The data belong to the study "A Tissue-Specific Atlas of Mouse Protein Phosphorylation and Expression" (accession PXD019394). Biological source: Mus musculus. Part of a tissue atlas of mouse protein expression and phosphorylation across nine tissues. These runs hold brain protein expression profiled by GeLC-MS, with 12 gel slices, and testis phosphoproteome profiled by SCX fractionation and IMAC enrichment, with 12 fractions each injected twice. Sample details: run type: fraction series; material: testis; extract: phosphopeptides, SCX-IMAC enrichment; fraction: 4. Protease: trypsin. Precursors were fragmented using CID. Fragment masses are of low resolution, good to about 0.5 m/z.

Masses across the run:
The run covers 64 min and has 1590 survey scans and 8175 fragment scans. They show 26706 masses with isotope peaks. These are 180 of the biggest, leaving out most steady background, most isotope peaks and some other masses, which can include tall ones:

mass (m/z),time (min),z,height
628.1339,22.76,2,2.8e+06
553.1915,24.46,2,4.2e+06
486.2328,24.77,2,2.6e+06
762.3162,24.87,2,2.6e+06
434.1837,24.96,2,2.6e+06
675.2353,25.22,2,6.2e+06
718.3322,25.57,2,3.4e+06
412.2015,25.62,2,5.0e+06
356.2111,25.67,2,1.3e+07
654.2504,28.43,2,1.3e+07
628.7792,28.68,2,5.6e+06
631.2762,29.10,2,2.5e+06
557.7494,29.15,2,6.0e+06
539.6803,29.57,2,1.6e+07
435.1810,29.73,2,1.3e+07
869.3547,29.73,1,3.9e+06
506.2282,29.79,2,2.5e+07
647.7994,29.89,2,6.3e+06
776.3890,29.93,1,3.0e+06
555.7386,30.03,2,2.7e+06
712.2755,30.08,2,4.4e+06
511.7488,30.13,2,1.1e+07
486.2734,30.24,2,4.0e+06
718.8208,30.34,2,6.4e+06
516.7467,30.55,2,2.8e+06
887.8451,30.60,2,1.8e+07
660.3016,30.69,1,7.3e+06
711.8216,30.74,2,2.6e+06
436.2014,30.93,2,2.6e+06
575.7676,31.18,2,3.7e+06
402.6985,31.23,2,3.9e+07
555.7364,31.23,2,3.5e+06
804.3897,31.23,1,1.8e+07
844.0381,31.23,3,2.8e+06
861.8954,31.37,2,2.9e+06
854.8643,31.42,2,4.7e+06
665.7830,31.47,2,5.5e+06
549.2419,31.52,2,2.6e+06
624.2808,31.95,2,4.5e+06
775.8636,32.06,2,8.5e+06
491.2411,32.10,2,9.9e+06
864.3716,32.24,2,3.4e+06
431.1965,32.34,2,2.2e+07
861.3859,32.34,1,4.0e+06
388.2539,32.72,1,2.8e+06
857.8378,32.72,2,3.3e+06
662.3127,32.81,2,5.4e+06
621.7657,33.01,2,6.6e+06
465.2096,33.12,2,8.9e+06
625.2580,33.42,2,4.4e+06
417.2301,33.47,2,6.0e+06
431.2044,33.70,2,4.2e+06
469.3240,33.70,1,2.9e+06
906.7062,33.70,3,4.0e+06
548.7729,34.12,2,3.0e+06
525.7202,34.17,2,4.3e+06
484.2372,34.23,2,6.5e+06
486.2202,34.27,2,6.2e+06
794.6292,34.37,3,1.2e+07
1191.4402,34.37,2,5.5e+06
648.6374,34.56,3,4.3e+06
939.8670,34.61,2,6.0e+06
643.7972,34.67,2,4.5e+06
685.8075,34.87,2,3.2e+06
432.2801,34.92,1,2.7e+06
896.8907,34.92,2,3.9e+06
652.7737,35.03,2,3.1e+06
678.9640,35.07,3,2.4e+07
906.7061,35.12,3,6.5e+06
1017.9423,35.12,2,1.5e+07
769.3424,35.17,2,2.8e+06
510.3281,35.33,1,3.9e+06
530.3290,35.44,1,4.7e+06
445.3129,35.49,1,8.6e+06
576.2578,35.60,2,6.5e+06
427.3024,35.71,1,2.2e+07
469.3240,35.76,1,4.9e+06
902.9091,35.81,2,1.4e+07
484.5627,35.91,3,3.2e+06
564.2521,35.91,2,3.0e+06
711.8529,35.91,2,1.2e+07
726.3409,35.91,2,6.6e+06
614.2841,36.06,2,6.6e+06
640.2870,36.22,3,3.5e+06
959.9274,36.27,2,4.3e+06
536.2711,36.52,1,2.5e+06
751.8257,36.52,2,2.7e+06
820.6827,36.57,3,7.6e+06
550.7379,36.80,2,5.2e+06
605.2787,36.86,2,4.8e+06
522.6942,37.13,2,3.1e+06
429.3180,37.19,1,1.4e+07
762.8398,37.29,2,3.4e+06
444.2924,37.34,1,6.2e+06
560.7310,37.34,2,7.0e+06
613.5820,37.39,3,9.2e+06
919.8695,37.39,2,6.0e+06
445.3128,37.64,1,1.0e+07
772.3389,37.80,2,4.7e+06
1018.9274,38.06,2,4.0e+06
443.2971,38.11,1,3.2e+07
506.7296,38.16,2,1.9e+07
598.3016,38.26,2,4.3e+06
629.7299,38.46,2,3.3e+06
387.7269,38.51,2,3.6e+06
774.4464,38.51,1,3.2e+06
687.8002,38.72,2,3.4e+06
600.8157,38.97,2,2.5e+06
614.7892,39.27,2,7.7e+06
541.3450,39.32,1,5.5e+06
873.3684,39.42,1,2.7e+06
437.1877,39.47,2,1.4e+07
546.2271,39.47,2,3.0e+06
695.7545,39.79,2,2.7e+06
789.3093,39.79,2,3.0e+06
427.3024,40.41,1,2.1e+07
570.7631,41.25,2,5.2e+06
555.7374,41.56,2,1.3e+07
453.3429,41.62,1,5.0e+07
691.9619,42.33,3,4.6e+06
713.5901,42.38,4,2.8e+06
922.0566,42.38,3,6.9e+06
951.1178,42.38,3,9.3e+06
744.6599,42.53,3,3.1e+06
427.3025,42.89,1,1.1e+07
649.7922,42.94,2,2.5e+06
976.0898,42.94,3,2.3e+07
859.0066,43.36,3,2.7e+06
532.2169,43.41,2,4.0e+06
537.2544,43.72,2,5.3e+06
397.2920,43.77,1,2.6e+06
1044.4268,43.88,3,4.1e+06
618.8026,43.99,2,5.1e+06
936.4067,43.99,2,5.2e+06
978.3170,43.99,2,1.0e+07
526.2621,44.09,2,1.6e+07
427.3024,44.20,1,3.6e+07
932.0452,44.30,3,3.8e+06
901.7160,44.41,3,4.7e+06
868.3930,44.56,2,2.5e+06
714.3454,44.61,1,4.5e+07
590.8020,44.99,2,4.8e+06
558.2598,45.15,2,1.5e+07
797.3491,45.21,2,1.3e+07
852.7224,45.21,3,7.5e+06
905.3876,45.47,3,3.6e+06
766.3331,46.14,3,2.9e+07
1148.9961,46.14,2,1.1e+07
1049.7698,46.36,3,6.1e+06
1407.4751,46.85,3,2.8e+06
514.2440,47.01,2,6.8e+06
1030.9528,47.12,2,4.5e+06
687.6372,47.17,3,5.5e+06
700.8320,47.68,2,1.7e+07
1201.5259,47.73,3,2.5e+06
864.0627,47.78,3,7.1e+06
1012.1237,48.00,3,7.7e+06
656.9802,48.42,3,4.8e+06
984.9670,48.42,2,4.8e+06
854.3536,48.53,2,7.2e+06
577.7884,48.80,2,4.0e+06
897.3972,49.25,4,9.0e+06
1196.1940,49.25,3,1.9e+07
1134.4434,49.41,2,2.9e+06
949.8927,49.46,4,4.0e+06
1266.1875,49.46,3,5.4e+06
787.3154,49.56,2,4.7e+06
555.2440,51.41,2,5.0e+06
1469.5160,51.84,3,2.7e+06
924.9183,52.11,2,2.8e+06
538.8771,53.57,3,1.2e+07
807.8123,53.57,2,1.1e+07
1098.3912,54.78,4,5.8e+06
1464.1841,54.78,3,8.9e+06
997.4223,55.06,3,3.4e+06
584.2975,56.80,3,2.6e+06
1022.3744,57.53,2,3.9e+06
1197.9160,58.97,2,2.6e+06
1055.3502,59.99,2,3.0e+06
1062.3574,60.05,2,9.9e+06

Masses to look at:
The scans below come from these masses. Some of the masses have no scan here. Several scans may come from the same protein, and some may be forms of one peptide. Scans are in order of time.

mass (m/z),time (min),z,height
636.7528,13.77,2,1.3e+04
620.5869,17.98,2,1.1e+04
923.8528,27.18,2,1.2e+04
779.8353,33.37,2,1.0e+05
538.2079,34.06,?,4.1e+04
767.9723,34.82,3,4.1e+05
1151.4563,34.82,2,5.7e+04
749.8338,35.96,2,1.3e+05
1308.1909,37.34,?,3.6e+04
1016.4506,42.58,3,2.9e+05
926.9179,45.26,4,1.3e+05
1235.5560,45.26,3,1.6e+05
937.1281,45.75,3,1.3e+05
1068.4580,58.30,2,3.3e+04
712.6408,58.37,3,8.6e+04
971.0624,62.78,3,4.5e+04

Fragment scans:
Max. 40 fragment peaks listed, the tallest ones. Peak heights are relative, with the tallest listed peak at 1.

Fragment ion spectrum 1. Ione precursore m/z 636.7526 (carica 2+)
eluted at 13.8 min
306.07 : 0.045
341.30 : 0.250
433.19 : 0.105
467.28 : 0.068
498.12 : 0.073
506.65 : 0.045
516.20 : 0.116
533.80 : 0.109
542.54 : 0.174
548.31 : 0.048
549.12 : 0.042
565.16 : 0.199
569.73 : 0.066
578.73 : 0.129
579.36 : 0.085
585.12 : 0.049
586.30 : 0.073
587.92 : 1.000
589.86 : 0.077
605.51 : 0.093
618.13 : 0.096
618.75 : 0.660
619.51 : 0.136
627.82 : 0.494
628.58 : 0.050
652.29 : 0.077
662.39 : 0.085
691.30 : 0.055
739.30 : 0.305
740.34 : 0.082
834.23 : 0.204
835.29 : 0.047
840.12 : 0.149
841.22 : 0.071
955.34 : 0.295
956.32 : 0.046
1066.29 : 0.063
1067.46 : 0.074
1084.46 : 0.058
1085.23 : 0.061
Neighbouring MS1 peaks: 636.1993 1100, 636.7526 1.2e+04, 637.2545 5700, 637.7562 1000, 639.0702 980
Candidate peptides:
1) TSEDTSSGS(ph)PPK	secure
Peak identities:
y3+ 341.30
y5+ 565.16
y6+ 652.29
y7+ 739.30
y8+ 840.12
y9+ 955.34
y10+ 1084.46
y11++ 586.30
b4+ 433.19
y5-H3PO4+ 467.28
y5-NH3+ 548.31
y10-H2O+ 1066.29
y10-NH3+ 1067.46
b5-H2O+ 516.20
b9-H3PO4+ 834.23
p-H3PO4++ 587.92
p-H2O++ 627.82
y7+ isotope 740.34
b9-H3PO4+ isotope 835.29
y8+ isotope 841.22
y9+ isotope 956.32

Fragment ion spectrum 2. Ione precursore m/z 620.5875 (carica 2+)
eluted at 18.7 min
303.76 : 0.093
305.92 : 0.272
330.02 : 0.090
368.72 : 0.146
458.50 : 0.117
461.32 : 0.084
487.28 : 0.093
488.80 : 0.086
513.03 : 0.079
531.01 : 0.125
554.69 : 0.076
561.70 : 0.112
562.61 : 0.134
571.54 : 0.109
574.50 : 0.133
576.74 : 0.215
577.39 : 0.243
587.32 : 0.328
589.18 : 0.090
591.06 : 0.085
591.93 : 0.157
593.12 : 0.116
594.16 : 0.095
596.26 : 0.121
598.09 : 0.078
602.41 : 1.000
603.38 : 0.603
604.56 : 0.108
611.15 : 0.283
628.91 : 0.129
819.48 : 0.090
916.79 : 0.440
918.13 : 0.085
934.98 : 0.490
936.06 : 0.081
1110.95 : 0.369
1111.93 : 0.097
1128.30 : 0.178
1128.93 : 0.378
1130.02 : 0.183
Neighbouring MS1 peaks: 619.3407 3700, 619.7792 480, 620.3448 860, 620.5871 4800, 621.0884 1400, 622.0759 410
Candidate peptides: unknown

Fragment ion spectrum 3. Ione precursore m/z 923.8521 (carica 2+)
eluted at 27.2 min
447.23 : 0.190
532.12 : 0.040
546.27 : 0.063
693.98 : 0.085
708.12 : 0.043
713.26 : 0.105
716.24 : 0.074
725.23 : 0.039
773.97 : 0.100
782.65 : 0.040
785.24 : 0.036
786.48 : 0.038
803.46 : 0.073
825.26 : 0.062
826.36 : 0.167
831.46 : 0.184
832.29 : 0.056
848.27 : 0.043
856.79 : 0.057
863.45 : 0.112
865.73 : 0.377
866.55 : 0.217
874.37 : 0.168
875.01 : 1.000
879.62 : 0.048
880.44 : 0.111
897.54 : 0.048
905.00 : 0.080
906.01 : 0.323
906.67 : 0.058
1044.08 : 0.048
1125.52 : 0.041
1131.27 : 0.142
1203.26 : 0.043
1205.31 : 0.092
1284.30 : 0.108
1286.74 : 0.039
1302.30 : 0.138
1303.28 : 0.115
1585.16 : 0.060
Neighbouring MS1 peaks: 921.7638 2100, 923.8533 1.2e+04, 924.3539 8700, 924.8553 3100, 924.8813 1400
Candidate peptides:
1) LADDEGDSDSES(ph)VGQSR	favoured
2) LADDEGDSDS(ph)ESVGQSR	outside chance
Peak identities for the leading candidate:
y4+ 447.23
y5+ 546.27
y6+ 713.26
y10+ 1131.27
b7+ 716.24
b8+ 803.46
y7-NH3+ 825.26
y8-H3PO4+ 831.46
y12-H3PO4+ 1205.31
y14-H3PO4++ 725.23
y15-H3PO4++ 782.65
b8-H2O+ 785.24
b12-H3PO4+ 1203.26
b13-H3PO4+ 1302.30
p-H3PO4++ 875.01
y8-H3PO4+ isotope 832.29

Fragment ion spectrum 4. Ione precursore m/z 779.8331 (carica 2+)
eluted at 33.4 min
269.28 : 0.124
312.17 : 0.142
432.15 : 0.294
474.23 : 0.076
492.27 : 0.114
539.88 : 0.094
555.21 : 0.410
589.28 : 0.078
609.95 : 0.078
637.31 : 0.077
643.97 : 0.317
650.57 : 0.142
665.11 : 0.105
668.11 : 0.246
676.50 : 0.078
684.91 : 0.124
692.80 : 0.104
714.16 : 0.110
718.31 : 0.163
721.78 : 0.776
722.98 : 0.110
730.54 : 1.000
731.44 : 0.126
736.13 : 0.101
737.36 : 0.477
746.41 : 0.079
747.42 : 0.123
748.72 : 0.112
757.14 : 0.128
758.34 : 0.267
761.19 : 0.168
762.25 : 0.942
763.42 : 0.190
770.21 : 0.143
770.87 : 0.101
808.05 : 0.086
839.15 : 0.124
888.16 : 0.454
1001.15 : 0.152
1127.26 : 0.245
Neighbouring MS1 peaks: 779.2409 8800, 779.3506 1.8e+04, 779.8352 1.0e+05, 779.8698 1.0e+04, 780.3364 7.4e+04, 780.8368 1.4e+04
Candidate peptides:
1) SSS(ph)SEILGGNDPTSK	uncertain
2) SSSS(ph)EILGGNDPTSK	outside chance
Peak identities for the leading candidate:
y4+ 432.15
y7+ 718.31
y9+ 888.16
y10+ 1001.15
y13++ 692.80
y14++ 736.13
b11+ 1127.26
y8-H2O+ 757.14
y10-H2O++ 492.27
y13-H3PO4++ 643.97
b5-H2O+ 539.88
p-H3PO4++ 730.54
p-H2O++ 770.87

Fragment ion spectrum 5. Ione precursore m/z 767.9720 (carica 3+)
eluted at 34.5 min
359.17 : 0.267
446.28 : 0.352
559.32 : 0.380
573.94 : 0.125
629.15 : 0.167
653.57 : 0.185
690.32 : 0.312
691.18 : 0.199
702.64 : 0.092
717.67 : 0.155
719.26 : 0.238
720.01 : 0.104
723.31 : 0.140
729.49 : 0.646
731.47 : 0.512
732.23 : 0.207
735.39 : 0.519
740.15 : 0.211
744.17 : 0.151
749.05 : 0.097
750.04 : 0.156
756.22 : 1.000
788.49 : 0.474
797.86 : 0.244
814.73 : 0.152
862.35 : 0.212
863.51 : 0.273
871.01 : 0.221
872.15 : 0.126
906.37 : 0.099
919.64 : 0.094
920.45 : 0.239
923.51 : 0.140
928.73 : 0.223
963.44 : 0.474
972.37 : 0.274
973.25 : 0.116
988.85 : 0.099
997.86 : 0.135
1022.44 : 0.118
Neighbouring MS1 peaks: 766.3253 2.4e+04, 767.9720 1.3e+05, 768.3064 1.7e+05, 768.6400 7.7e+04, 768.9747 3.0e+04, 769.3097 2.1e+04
Candidate peptides:
1) ASS(ph)PHS(ph)PPGAGSSC(cam)TAMISSPR	outside chance
2) AS(ph)S(ph)PHSPPGAGSSC(cam)TAMISSPR	outside chance
3) AS(ph)SPHS(ph)PPGAGSSC(cam)TAMISSPR	outside chance
Peak identities for the leading candidate:
y3+ 359.17
y4+ 446.28
y5+ 559.32
y6+ 690.32
y8+ 862.35
y9+ 1022.44
y15++ 740.15
y16++ 788.49
y19++ 988.85
b18++ 928.73
b19++ 972.37
b6-H3PO4+ 629.15
b16-H2O++ 797.86
b19-H3PO4++ 923.51
b19-H2O++ 963.44
p-H3PO4+++ 735.39

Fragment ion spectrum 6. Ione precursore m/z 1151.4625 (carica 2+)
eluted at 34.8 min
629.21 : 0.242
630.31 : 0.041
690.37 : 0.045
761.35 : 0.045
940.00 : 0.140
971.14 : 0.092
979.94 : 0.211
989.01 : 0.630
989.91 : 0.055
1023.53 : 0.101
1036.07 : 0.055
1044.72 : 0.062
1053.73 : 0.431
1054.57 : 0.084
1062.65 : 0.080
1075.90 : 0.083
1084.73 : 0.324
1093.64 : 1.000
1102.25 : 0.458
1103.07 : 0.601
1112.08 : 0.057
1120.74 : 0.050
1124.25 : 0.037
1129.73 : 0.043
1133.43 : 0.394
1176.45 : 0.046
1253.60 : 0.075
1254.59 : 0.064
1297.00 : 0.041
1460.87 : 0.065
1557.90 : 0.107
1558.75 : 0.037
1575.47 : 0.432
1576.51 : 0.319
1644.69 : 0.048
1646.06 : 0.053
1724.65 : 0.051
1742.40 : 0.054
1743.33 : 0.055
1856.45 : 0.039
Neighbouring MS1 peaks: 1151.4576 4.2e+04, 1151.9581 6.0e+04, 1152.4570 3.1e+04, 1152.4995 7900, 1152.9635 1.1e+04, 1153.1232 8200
Candidate peptides:
1) ASS(ph)PHS(ph)PPGAGSSC(cam)TAMISSPR	favoured
2) AS(ph)SPHS(ph)PPGAGSSC(cam)TAMISSPR	outside chance
Peak identities for the leading candidate:
y6+ 690.37
y7+ 761.35
y12+ 1253.60
y16+ 1575.47
y19++ 989.01
b18+ 1856.45
y16-H2O+ 1557.90
y17-H3PO4+ 1644.69
y17-H2O+ 1724.65
y19-H3PO4++ 940.00
y19-H2O++ 979.94
y20-H3PO4++ 1023.53
b6-H3PO4+ 629.21
b12-NH3+ 1176.45
p-H3PO4++ 1102.25
b6-H3PO4+ isotope 630.31
y12+ isotope 1254.59
y16+ isotope 1576.51

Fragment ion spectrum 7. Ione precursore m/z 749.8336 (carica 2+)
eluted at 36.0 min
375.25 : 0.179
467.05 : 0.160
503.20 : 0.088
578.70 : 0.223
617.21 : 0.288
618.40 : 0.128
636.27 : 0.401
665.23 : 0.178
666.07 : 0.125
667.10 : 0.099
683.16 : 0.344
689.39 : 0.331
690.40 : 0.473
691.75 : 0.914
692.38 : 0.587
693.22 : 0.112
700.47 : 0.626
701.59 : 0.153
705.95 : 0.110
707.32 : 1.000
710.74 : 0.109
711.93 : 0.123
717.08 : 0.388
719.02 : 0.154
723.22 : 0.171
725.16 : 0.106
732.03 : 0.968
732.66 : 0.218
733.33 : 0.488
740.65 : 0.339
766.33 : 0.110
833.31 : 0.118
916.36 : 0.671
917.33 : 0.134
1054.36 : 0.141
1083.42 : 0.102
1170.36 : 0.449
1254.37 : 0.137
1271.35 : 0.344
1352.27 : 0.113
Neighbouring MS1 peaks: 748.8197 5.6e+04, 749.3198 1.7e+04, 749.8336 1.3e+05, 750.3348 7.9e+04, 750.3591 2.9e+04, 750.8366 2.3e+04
Candidate peptides:
1) NLTSS(ph)PAMNGDLAK	probable
Peak identities:
y5+ 503.20
y6+ 617.21
y9+ 916.36
y10+ 1083.42
y11+ 1170.36
y12+ 1271.35
y12++ 636.27
b13+ 1352.27
a7+ 723.22
b13-H3PO4+ or y12-NH3+ 1254.37
p-H3PO4++ 700.47
p-H2O++ 740.65
y6+ isotope 618.40
y9+ isotope 917.33

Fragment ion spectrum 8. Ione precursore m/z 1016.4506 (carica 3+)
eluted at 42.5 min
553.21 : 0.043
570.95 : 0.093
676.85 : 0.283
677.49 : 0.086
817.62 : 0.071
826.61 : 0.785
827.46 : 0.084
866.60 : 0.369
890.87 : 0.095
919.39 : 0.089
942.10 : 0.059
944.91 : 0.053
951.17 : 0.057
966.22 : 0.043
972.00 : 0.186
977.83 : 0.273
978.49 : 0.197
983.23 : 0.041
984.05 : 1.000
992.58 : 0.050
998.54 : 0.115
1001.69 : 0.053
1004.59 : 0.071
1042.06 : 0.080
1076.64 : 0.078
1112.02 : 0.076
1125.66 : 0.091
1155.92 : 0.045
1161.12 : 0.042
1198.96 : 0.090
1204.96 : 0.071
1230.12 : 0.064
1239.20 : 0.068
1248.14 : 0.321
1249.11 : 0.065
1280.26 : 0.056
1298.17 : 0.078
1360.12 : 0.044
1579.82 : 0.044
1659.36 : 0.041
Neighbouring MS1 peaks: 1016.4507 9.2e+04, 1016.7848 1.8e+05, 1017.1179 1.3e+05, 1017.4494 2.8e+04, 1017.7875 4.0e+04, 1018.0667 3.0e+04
Candidate peptides:
1) TNS(ph)GISSAS(ph)GGSTEPTTPDSERPAQALLR	outside chance
2) TNS(ph)GISSASGGS(ph)TEPTTPDSERPAQALLR	outside chance
3) T(ph)NSGISSAS(ph)GGSTEPTTPDSERPAQALLR	outside chance
4) TNS(ph)GISSASGGST(ph)EPTTPDSERPAQALLR	outside chance
Peak identities for the leading candidate:
y10++ 570.95
y12++ 676.85
y15++ 826.61
y16++ 890.87
y20++ 1042.06
y21++ 1125.66
y22++ 1161.12
y24++ 1248.14
y27+++ 944.91
b5+ 553.21
y15-H2O++ 817.62
y21-H3PO4++ 1076.64
y22-H3PO4++ 1112.02
y23-H3PO4++ 1155.92
y24-H3PO4++ 1198.96
p-H3PO4+++ 984.05

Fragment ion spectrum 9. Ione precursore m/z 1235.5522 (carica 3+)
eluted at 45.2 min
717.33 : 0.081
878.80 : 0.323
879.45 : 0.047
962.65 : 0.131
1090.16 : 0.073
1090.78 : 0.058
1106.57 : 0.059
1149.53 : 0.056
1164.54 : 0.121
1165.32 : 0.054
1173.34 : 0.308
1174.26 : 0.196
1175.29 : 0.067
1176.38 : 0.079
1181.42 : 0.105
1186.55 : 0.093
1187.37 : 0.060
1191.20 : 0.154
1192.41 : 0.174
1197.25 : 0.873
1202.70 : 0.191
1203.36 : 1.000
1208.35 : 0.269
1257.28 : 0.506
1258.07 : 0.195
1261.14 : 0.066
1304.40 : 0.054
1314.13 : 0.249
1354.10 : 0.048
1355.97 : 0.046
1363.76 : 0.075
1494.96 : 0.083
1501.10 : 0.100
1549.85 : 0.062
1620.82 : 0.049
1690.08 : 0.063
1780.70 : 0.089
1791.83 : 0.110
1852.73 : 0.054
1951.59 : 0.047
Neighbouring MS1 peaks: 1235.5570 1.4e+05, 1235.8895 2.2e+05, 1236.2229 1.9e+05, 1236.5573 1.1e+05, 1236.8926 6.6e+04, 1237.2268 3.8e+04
Candidate peptides:
1) YETASDAIEVIS(ph)PASS(ph)PAPPQEKPQAYQPDMVK	uncertain
2) YETASDAIEVISPAS(ph)S(ph)PAPPQEKPQAYQPDMVK	outside chance
3) YETASDAIEVIS(ph)PAS(ph)SPAPPQEKPQAYQPDMVK	outside chance
Peak identities for the leading candidate:
y6+ 717.33
y10+ 1176.38
y15++ 878.80
y17++ 962.65
y21++ 1173.34
y22++ 1257.28
y29++ 1620.82
y32+++ 1181.42
b11+ 1192.41
b27++ 1494.96
y22-H3PO4++ 1208.35
y24-H2O++ 1354.10
b17-H3PO4+ 1780.70
y21-H2O++ or a11+ 1164.54
p-H3PO4+++ 1203.36

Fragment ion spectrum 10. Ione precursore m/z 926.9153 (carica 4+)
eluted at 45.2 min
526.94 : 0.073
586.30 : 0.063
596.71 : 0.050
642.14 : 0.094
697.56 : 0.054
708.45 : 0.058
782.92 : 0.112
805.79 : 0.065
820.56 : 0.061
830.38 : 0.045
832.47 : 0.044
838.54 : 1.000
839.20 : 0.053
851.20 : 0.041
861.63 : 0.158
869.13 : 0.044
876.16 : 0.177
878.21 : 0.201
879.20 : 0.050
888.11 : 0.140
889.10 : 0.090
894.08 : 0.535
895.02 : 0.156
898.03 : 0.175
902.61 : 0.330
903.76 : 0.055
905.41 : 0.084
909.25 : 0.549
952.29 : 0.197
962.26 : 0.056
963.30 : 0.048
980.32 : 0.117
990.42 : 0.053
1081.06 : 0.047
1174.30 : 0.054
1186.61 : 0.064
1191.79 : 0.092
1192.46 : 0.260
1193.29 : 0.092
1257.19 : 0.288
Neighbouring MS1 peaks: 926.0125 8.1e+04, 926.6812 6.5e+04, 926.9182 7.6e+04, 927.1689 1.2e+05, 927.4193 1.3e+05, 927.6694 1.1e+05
Candidate peptides:
1) YETASDAIEVIS(ph)PASS(ph)PAPPQEKPQAYQPDMVK	favoured
2) YETASDAIEVIS(ph)PAS(ph)SPAPPQEKPQAYQPDMVK	outside chance
3) YETASDAIEVISPAS(ph)S(ph)PAPPQEKPQAYQPDMVK	outside chance
Peak identities for the leading candidate:
y17+++ 642.14
y21+++ 782.92
y22++ 1257.19
y22+++ 838.54
y23+++ 876.16
y24+++ 909.25
b8+ 851.20
b9+ 980.32
y16-NH3++ or y16-H2O++ 905.41
y25+++ or a9+ 952.29
p-H3PO4++++ 902.61

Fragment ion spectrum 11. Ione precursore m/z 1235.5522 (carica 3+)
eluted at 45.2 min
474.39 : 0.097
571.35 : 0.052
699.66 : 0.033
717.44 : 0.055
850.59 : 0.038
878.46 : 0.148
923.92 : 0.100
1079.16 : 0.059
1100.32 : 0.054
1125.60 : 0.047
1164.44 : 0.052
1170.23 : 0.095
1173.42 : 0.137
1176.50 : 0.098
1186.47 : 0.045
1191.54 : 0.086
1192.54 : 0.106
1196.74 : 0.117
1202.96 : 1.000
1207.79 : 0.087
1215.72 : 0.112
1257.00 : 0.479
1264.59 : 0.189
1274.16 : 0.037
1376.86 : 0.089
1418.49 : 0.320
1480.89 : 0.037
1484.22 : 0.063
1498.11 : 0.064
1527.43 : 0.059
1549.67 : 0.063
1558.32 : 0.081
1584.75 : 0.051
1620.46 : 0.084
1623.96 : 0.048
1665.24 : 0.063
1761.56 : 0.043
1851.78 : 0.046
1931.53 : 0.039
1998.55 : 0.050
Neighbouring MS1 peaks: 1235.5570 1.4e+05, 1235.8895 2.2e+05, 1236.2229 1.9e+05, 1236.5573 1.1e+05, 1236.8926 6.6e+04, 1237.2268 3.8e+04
Candidate peptides:
1) YETASDAIEVIS(ph)PASS(ph)PAPPQEKPQAYQPDMVK	favoured
2) YETASDAIEVIS(ph)PAS(ph)SPAPPQEKPQAYQPDMVK	outside chance
3) YETASDAIEVISPAS(ph)S(ph)PAPPQEKPQAYQPDMVK	outside chance
Peak identities for the leading candidate:
y10+ 1176.50
y15++ 878.46
y21++ 1173.42
y22++ 1257.00
y26++ 1484.22
y29++ 1620.46
b11+ 1192.54
b14+ 1527.43
y5-H2O+ 571.35
y22-H3PO4++ 1207.79
y25-H2O++ 1418.49
b18-H3PO4+ 1851.78
b18-H2O+ 1931.53
b23-H3PO4++ 1215.72
b28-H2O++ 1549.67
b29-H3PO4++ 1558.32
b24-H3PO4++ or y23-H3PO4++ 1264.59
p-H3PO4+++ 1202.96

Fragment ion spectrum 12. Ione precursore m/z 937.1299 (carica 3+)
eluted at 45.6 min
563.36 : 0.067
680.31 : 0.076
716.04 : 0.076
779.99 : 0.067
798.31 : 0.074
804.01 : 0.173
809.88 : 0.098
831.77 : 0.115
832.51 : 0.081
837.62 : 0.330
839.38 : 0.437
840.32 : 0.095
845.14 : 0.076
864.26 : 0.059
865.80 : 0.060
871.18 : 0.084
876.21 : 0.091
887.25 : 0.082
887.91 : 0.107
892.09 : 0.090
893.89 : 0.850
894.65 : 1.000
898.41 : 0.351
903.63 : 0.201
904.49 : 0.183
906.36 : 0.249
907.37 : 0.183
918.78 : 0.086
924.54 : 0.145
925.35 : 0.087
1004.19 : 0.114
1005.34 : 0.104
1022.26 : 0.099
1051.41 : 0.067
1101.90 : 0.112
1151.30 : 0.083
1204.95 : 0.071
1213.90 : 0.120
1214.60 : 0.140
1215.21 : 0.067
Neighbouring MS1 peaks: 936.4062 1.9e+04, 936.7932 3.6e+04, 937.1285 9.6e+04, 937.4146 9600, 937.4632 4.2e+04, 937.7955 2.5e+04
Candidate peptides:
1) IST(ph)PQTNTVPMKPLIST(ph)PPVSSQPK with an M+1 precursor	outside chance
2) IST(ph)PQTNTVPMKPLIS(ph)TPPVSSQPK with an M+1 precursor	outside chance
3) IS(ph)TPQTNTVPMKPLIST(ph)PPVSSQPK with an M+1 precursor	outside chance
4) IS(ph)TPQTNTVPMKPLIS(ph)TPPVSSQPK with an M+1 precursor	outside chance
Peak identities for the leading candidate:
y8+ 839.38
y13++ 716.04
y14++ 779.99
y16++ 893.89
y19++ 1051.41
y20++ 1101.90
y22++ 1214.60
y22+++ 809.88
b9+ 1022.26
y16-H3PO4++ 845.14
y23-H3PO4+++ 837.62
b8-NH3+ 906.36
b9-H3PO4+ 924.54
a6+ 680.31
y8+ isotope 840.32
b8-NH3+ isotope 907.37
b9-H3PO4+ isotope 925.35

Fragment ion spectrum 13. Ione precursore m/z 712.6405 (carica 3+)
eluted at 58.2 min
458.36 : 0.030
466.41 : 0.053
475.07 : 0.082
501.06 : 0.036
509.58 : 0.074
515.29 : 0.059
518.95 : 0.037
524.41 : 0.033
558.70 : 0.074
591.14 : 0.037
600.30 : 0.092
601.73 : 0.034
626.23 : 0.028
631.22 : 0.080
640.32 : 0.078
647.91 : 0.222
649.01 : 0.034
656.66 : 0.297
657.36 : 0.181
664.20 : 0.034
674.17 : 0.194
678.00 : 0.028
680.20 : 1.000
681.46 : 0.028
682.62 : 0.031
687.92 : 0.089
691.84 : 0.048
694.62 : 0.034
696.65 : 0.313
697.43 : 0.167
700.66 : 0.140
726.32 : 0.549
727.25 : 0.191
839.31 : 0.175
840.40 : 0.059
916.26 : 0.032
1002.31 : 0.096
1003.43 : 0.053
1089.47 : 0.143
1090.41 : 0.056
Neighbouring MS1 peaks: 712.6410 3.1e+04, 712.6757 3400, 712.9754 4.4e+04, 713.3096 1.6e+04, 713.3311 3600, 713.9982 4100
Candidate peptides:
1) S(ph)DSRS(ph)PGSISYLPSFFTK	outside chance
2) SDS(ph)RS(ph)PGSISYLPSFFTK	outside chance
3) SDSRS(ph)PGS(ph)ISYLPSFFTK	outside chance
4) S(ph)DSRSPGS(ph)ISYLPSFFTK	outside chance
Peak identities for the leading candidate:
y6+ 726.32
y7+ 839.31
y8+ 1002.31
y9+ 1089.47
y10++ 601.73
y12++ 674.17
b8-H2O+ 916.26
b9-H3PO4++ 475.07
b10-H3PO4++ 518.95
b11-H3PO4++ 600.30
b12-H3PO4++ 656.66
b12-H2O++ 696.65
p-H3PO4+++ 680.20
y6+ isotope 727.25
y7+ isotope 840.40
y8+ isotope 1003.43
y9+ isotope 1090.41

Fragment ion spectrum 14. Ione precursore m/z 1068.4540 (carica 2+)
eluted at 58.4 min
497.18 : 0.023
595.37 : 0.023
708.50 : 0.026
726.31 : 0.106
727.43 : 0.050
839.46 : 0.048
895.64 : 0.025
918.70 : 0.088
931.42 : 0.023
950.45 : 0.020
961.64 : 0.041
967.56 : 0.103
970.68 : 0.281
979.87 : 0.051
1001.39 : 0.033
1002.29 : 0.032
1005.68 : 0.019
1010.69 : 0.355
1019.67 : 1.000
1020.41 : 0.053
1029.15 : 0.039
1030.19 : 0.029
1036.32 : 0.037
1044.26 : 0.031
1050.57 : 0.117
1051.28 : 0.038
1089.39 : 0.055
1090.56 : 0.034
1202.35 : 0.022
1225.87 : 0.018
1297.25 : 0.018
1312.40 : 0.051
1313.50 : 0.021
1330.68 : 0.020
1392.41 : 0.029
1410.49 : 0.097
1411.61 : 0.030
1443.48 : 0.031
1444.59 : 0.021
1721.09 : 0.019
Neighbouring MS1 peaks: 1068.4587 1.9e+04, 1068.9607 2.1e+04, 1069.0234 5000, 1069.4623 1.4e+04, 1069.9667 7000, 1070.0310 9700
Candidate peptides:
1) SDS(ph)RS(ph)PGSISYLPSFFTK	favoured
2) SDSRS(ph)PGS(ph)ISYLPSFFTK	outside chance
3) S(ph)DSRS(ph)PGSISYLPSFFTK	outside chance
Peak identities for the leading candidate:
y6+ 726.31
y7+ 839.46
y9+ 1089.39
y10+ 1202.35
y13+ 1443.48
y16++ 967.56
b11+ 1297.25
b12+ 1410.49
y16-H3PO4++ 918.70
b9-H2O+ 1029.15
b10-H3PO4+ 1036.32
b12-H3PO4+ 1312.40
b12-H2O+ 1392.41
p-H3PO4++ 1019.67
y6+ isotope 727.43
y9+ isotope 1090.56
b12-H3PO4+ isotope 1313.50
b12+ isotope 1411.61
y13+ isotope 1444.59

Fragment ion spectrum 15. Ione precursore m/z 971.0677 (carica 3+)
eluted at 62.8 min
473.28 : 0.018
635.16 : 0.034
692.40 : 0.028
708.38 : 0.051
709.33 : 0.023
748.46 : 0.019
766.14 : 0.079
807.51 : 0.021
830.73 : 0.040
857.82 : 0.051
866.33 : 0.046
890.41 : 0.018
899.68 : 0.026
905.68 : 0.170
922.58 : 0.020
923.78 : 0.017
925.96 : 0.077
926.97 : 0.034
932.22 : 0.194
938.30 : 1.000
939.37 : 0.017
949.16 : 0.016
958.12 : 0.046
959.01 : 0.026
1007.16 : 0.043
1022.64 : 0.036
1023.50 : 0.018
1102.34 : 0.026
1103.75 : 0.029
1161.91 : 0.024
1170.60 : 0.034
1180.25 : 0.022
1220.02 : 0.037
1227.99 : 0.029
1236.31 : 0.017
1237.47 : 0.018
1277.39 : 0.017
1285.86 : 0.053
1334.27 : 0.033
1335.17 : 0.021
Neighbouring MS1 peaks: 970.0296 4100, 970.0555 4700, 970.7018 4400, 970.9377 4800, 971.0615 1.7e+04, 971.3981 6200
Candidate peptides:
1) LEDDS(ph)EES(ph)DAEFDEGFKVPGFLFK with an M+1 precursor	secure
Peak identities:
y6+ 708.38
y7+ 807.51
y12++ 692.40
y13++ 766.14
y14++ 830.73
y17++ 1007.16
b9+ 1180.25
y17-H3PO4++ 958.12
y18-H3PO4++ 1022.64
y21-H3PO4++ 1227.99
y22-H3PO4++ 1285.86
b15-H2O++ 905.68
p-H3PO4+++ 938.30
y6+ isotope 709.33

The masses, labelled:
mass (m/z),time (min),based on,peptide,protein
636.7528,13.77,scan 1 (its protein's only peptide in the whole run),TSEDTSSGS(ph)PPK,Api5 (rests on one peptide)
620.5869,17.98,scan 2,no label,-
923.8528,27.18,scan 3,LADDEGDSDSES(ph)VGQSR (site uncertain),Baz1b
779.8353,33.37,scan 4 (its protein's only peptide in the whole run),SSS(ph)SEILGGNDPTSK (site uncertain),Rpgr (rests on one peptide)
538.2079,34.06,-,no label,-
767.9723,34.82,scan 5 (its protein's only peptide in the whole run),ASS(ph)PHS(ph)PPGAGSSC(cam)TAMISSPR (only a guess),"Magea10, if the peptide is right (rests on one peptide)"
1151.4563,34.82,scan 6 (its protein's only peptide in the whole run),ASS(ph)PHS(ph)PPGAGSSC(cam)TAMISSPR (uncertain),"Magea10, if the peptide is right (rests on one peptide)"
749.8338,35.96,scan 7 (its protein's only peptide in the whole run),NLTSS(ph)PAMNGDLAK,Tnks1bp1 (rests on one peptide)
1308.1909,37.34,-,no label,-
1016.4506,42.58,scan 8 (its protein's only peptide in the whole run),TNS(ph)GISSAS(ph)GGSTEPTTPDSERPAQALLR (only a guess),"Ralgapb, if the peptide is right (rests on one peptide)"
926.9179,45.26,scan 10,YETASDAIEVIS(ph)PASS(ph)PAPPQEKPQAYQPDMVK (site uncertain),Ncor1
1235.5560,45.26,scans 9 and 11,YETASDAIEVIS(ph)PASS(ph)PAPPQEKPQAYQPDMVK (site uncertain),Ncor1
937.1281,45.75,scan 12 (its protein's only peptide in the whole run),IST(ph)PQTNTVPMKPLIST(ph)PPVSSQPK with an M+1 precursor (only a guess),"Wac, if the peptide is right (rests on one peptide)"
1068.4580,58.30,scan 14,SDS(ph)RS(ph)PGSISYLPSFFTK (site uncertain),Ncor1
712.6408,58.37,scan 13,S(ph)DSRS(ph)PGSISYLPSFFTK (only a guess),"Ncor1, if the peptide is right"
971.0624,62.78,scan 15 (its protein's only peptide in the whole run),LEDDS(ph)EES(ph)DAEFDEGFKVPGFLFK with an M+1 precursor,Ercc6 (rests on one peptide)

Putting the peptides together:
- Scans 9, 10, 11 and 14: 2 peptides of Nuclear receptor corepressor 1 (Ncor1, Q60974). These scans cover residues 1982-2014 and 2194-2211 of its 2453 residues. Scan 13 may belong here too.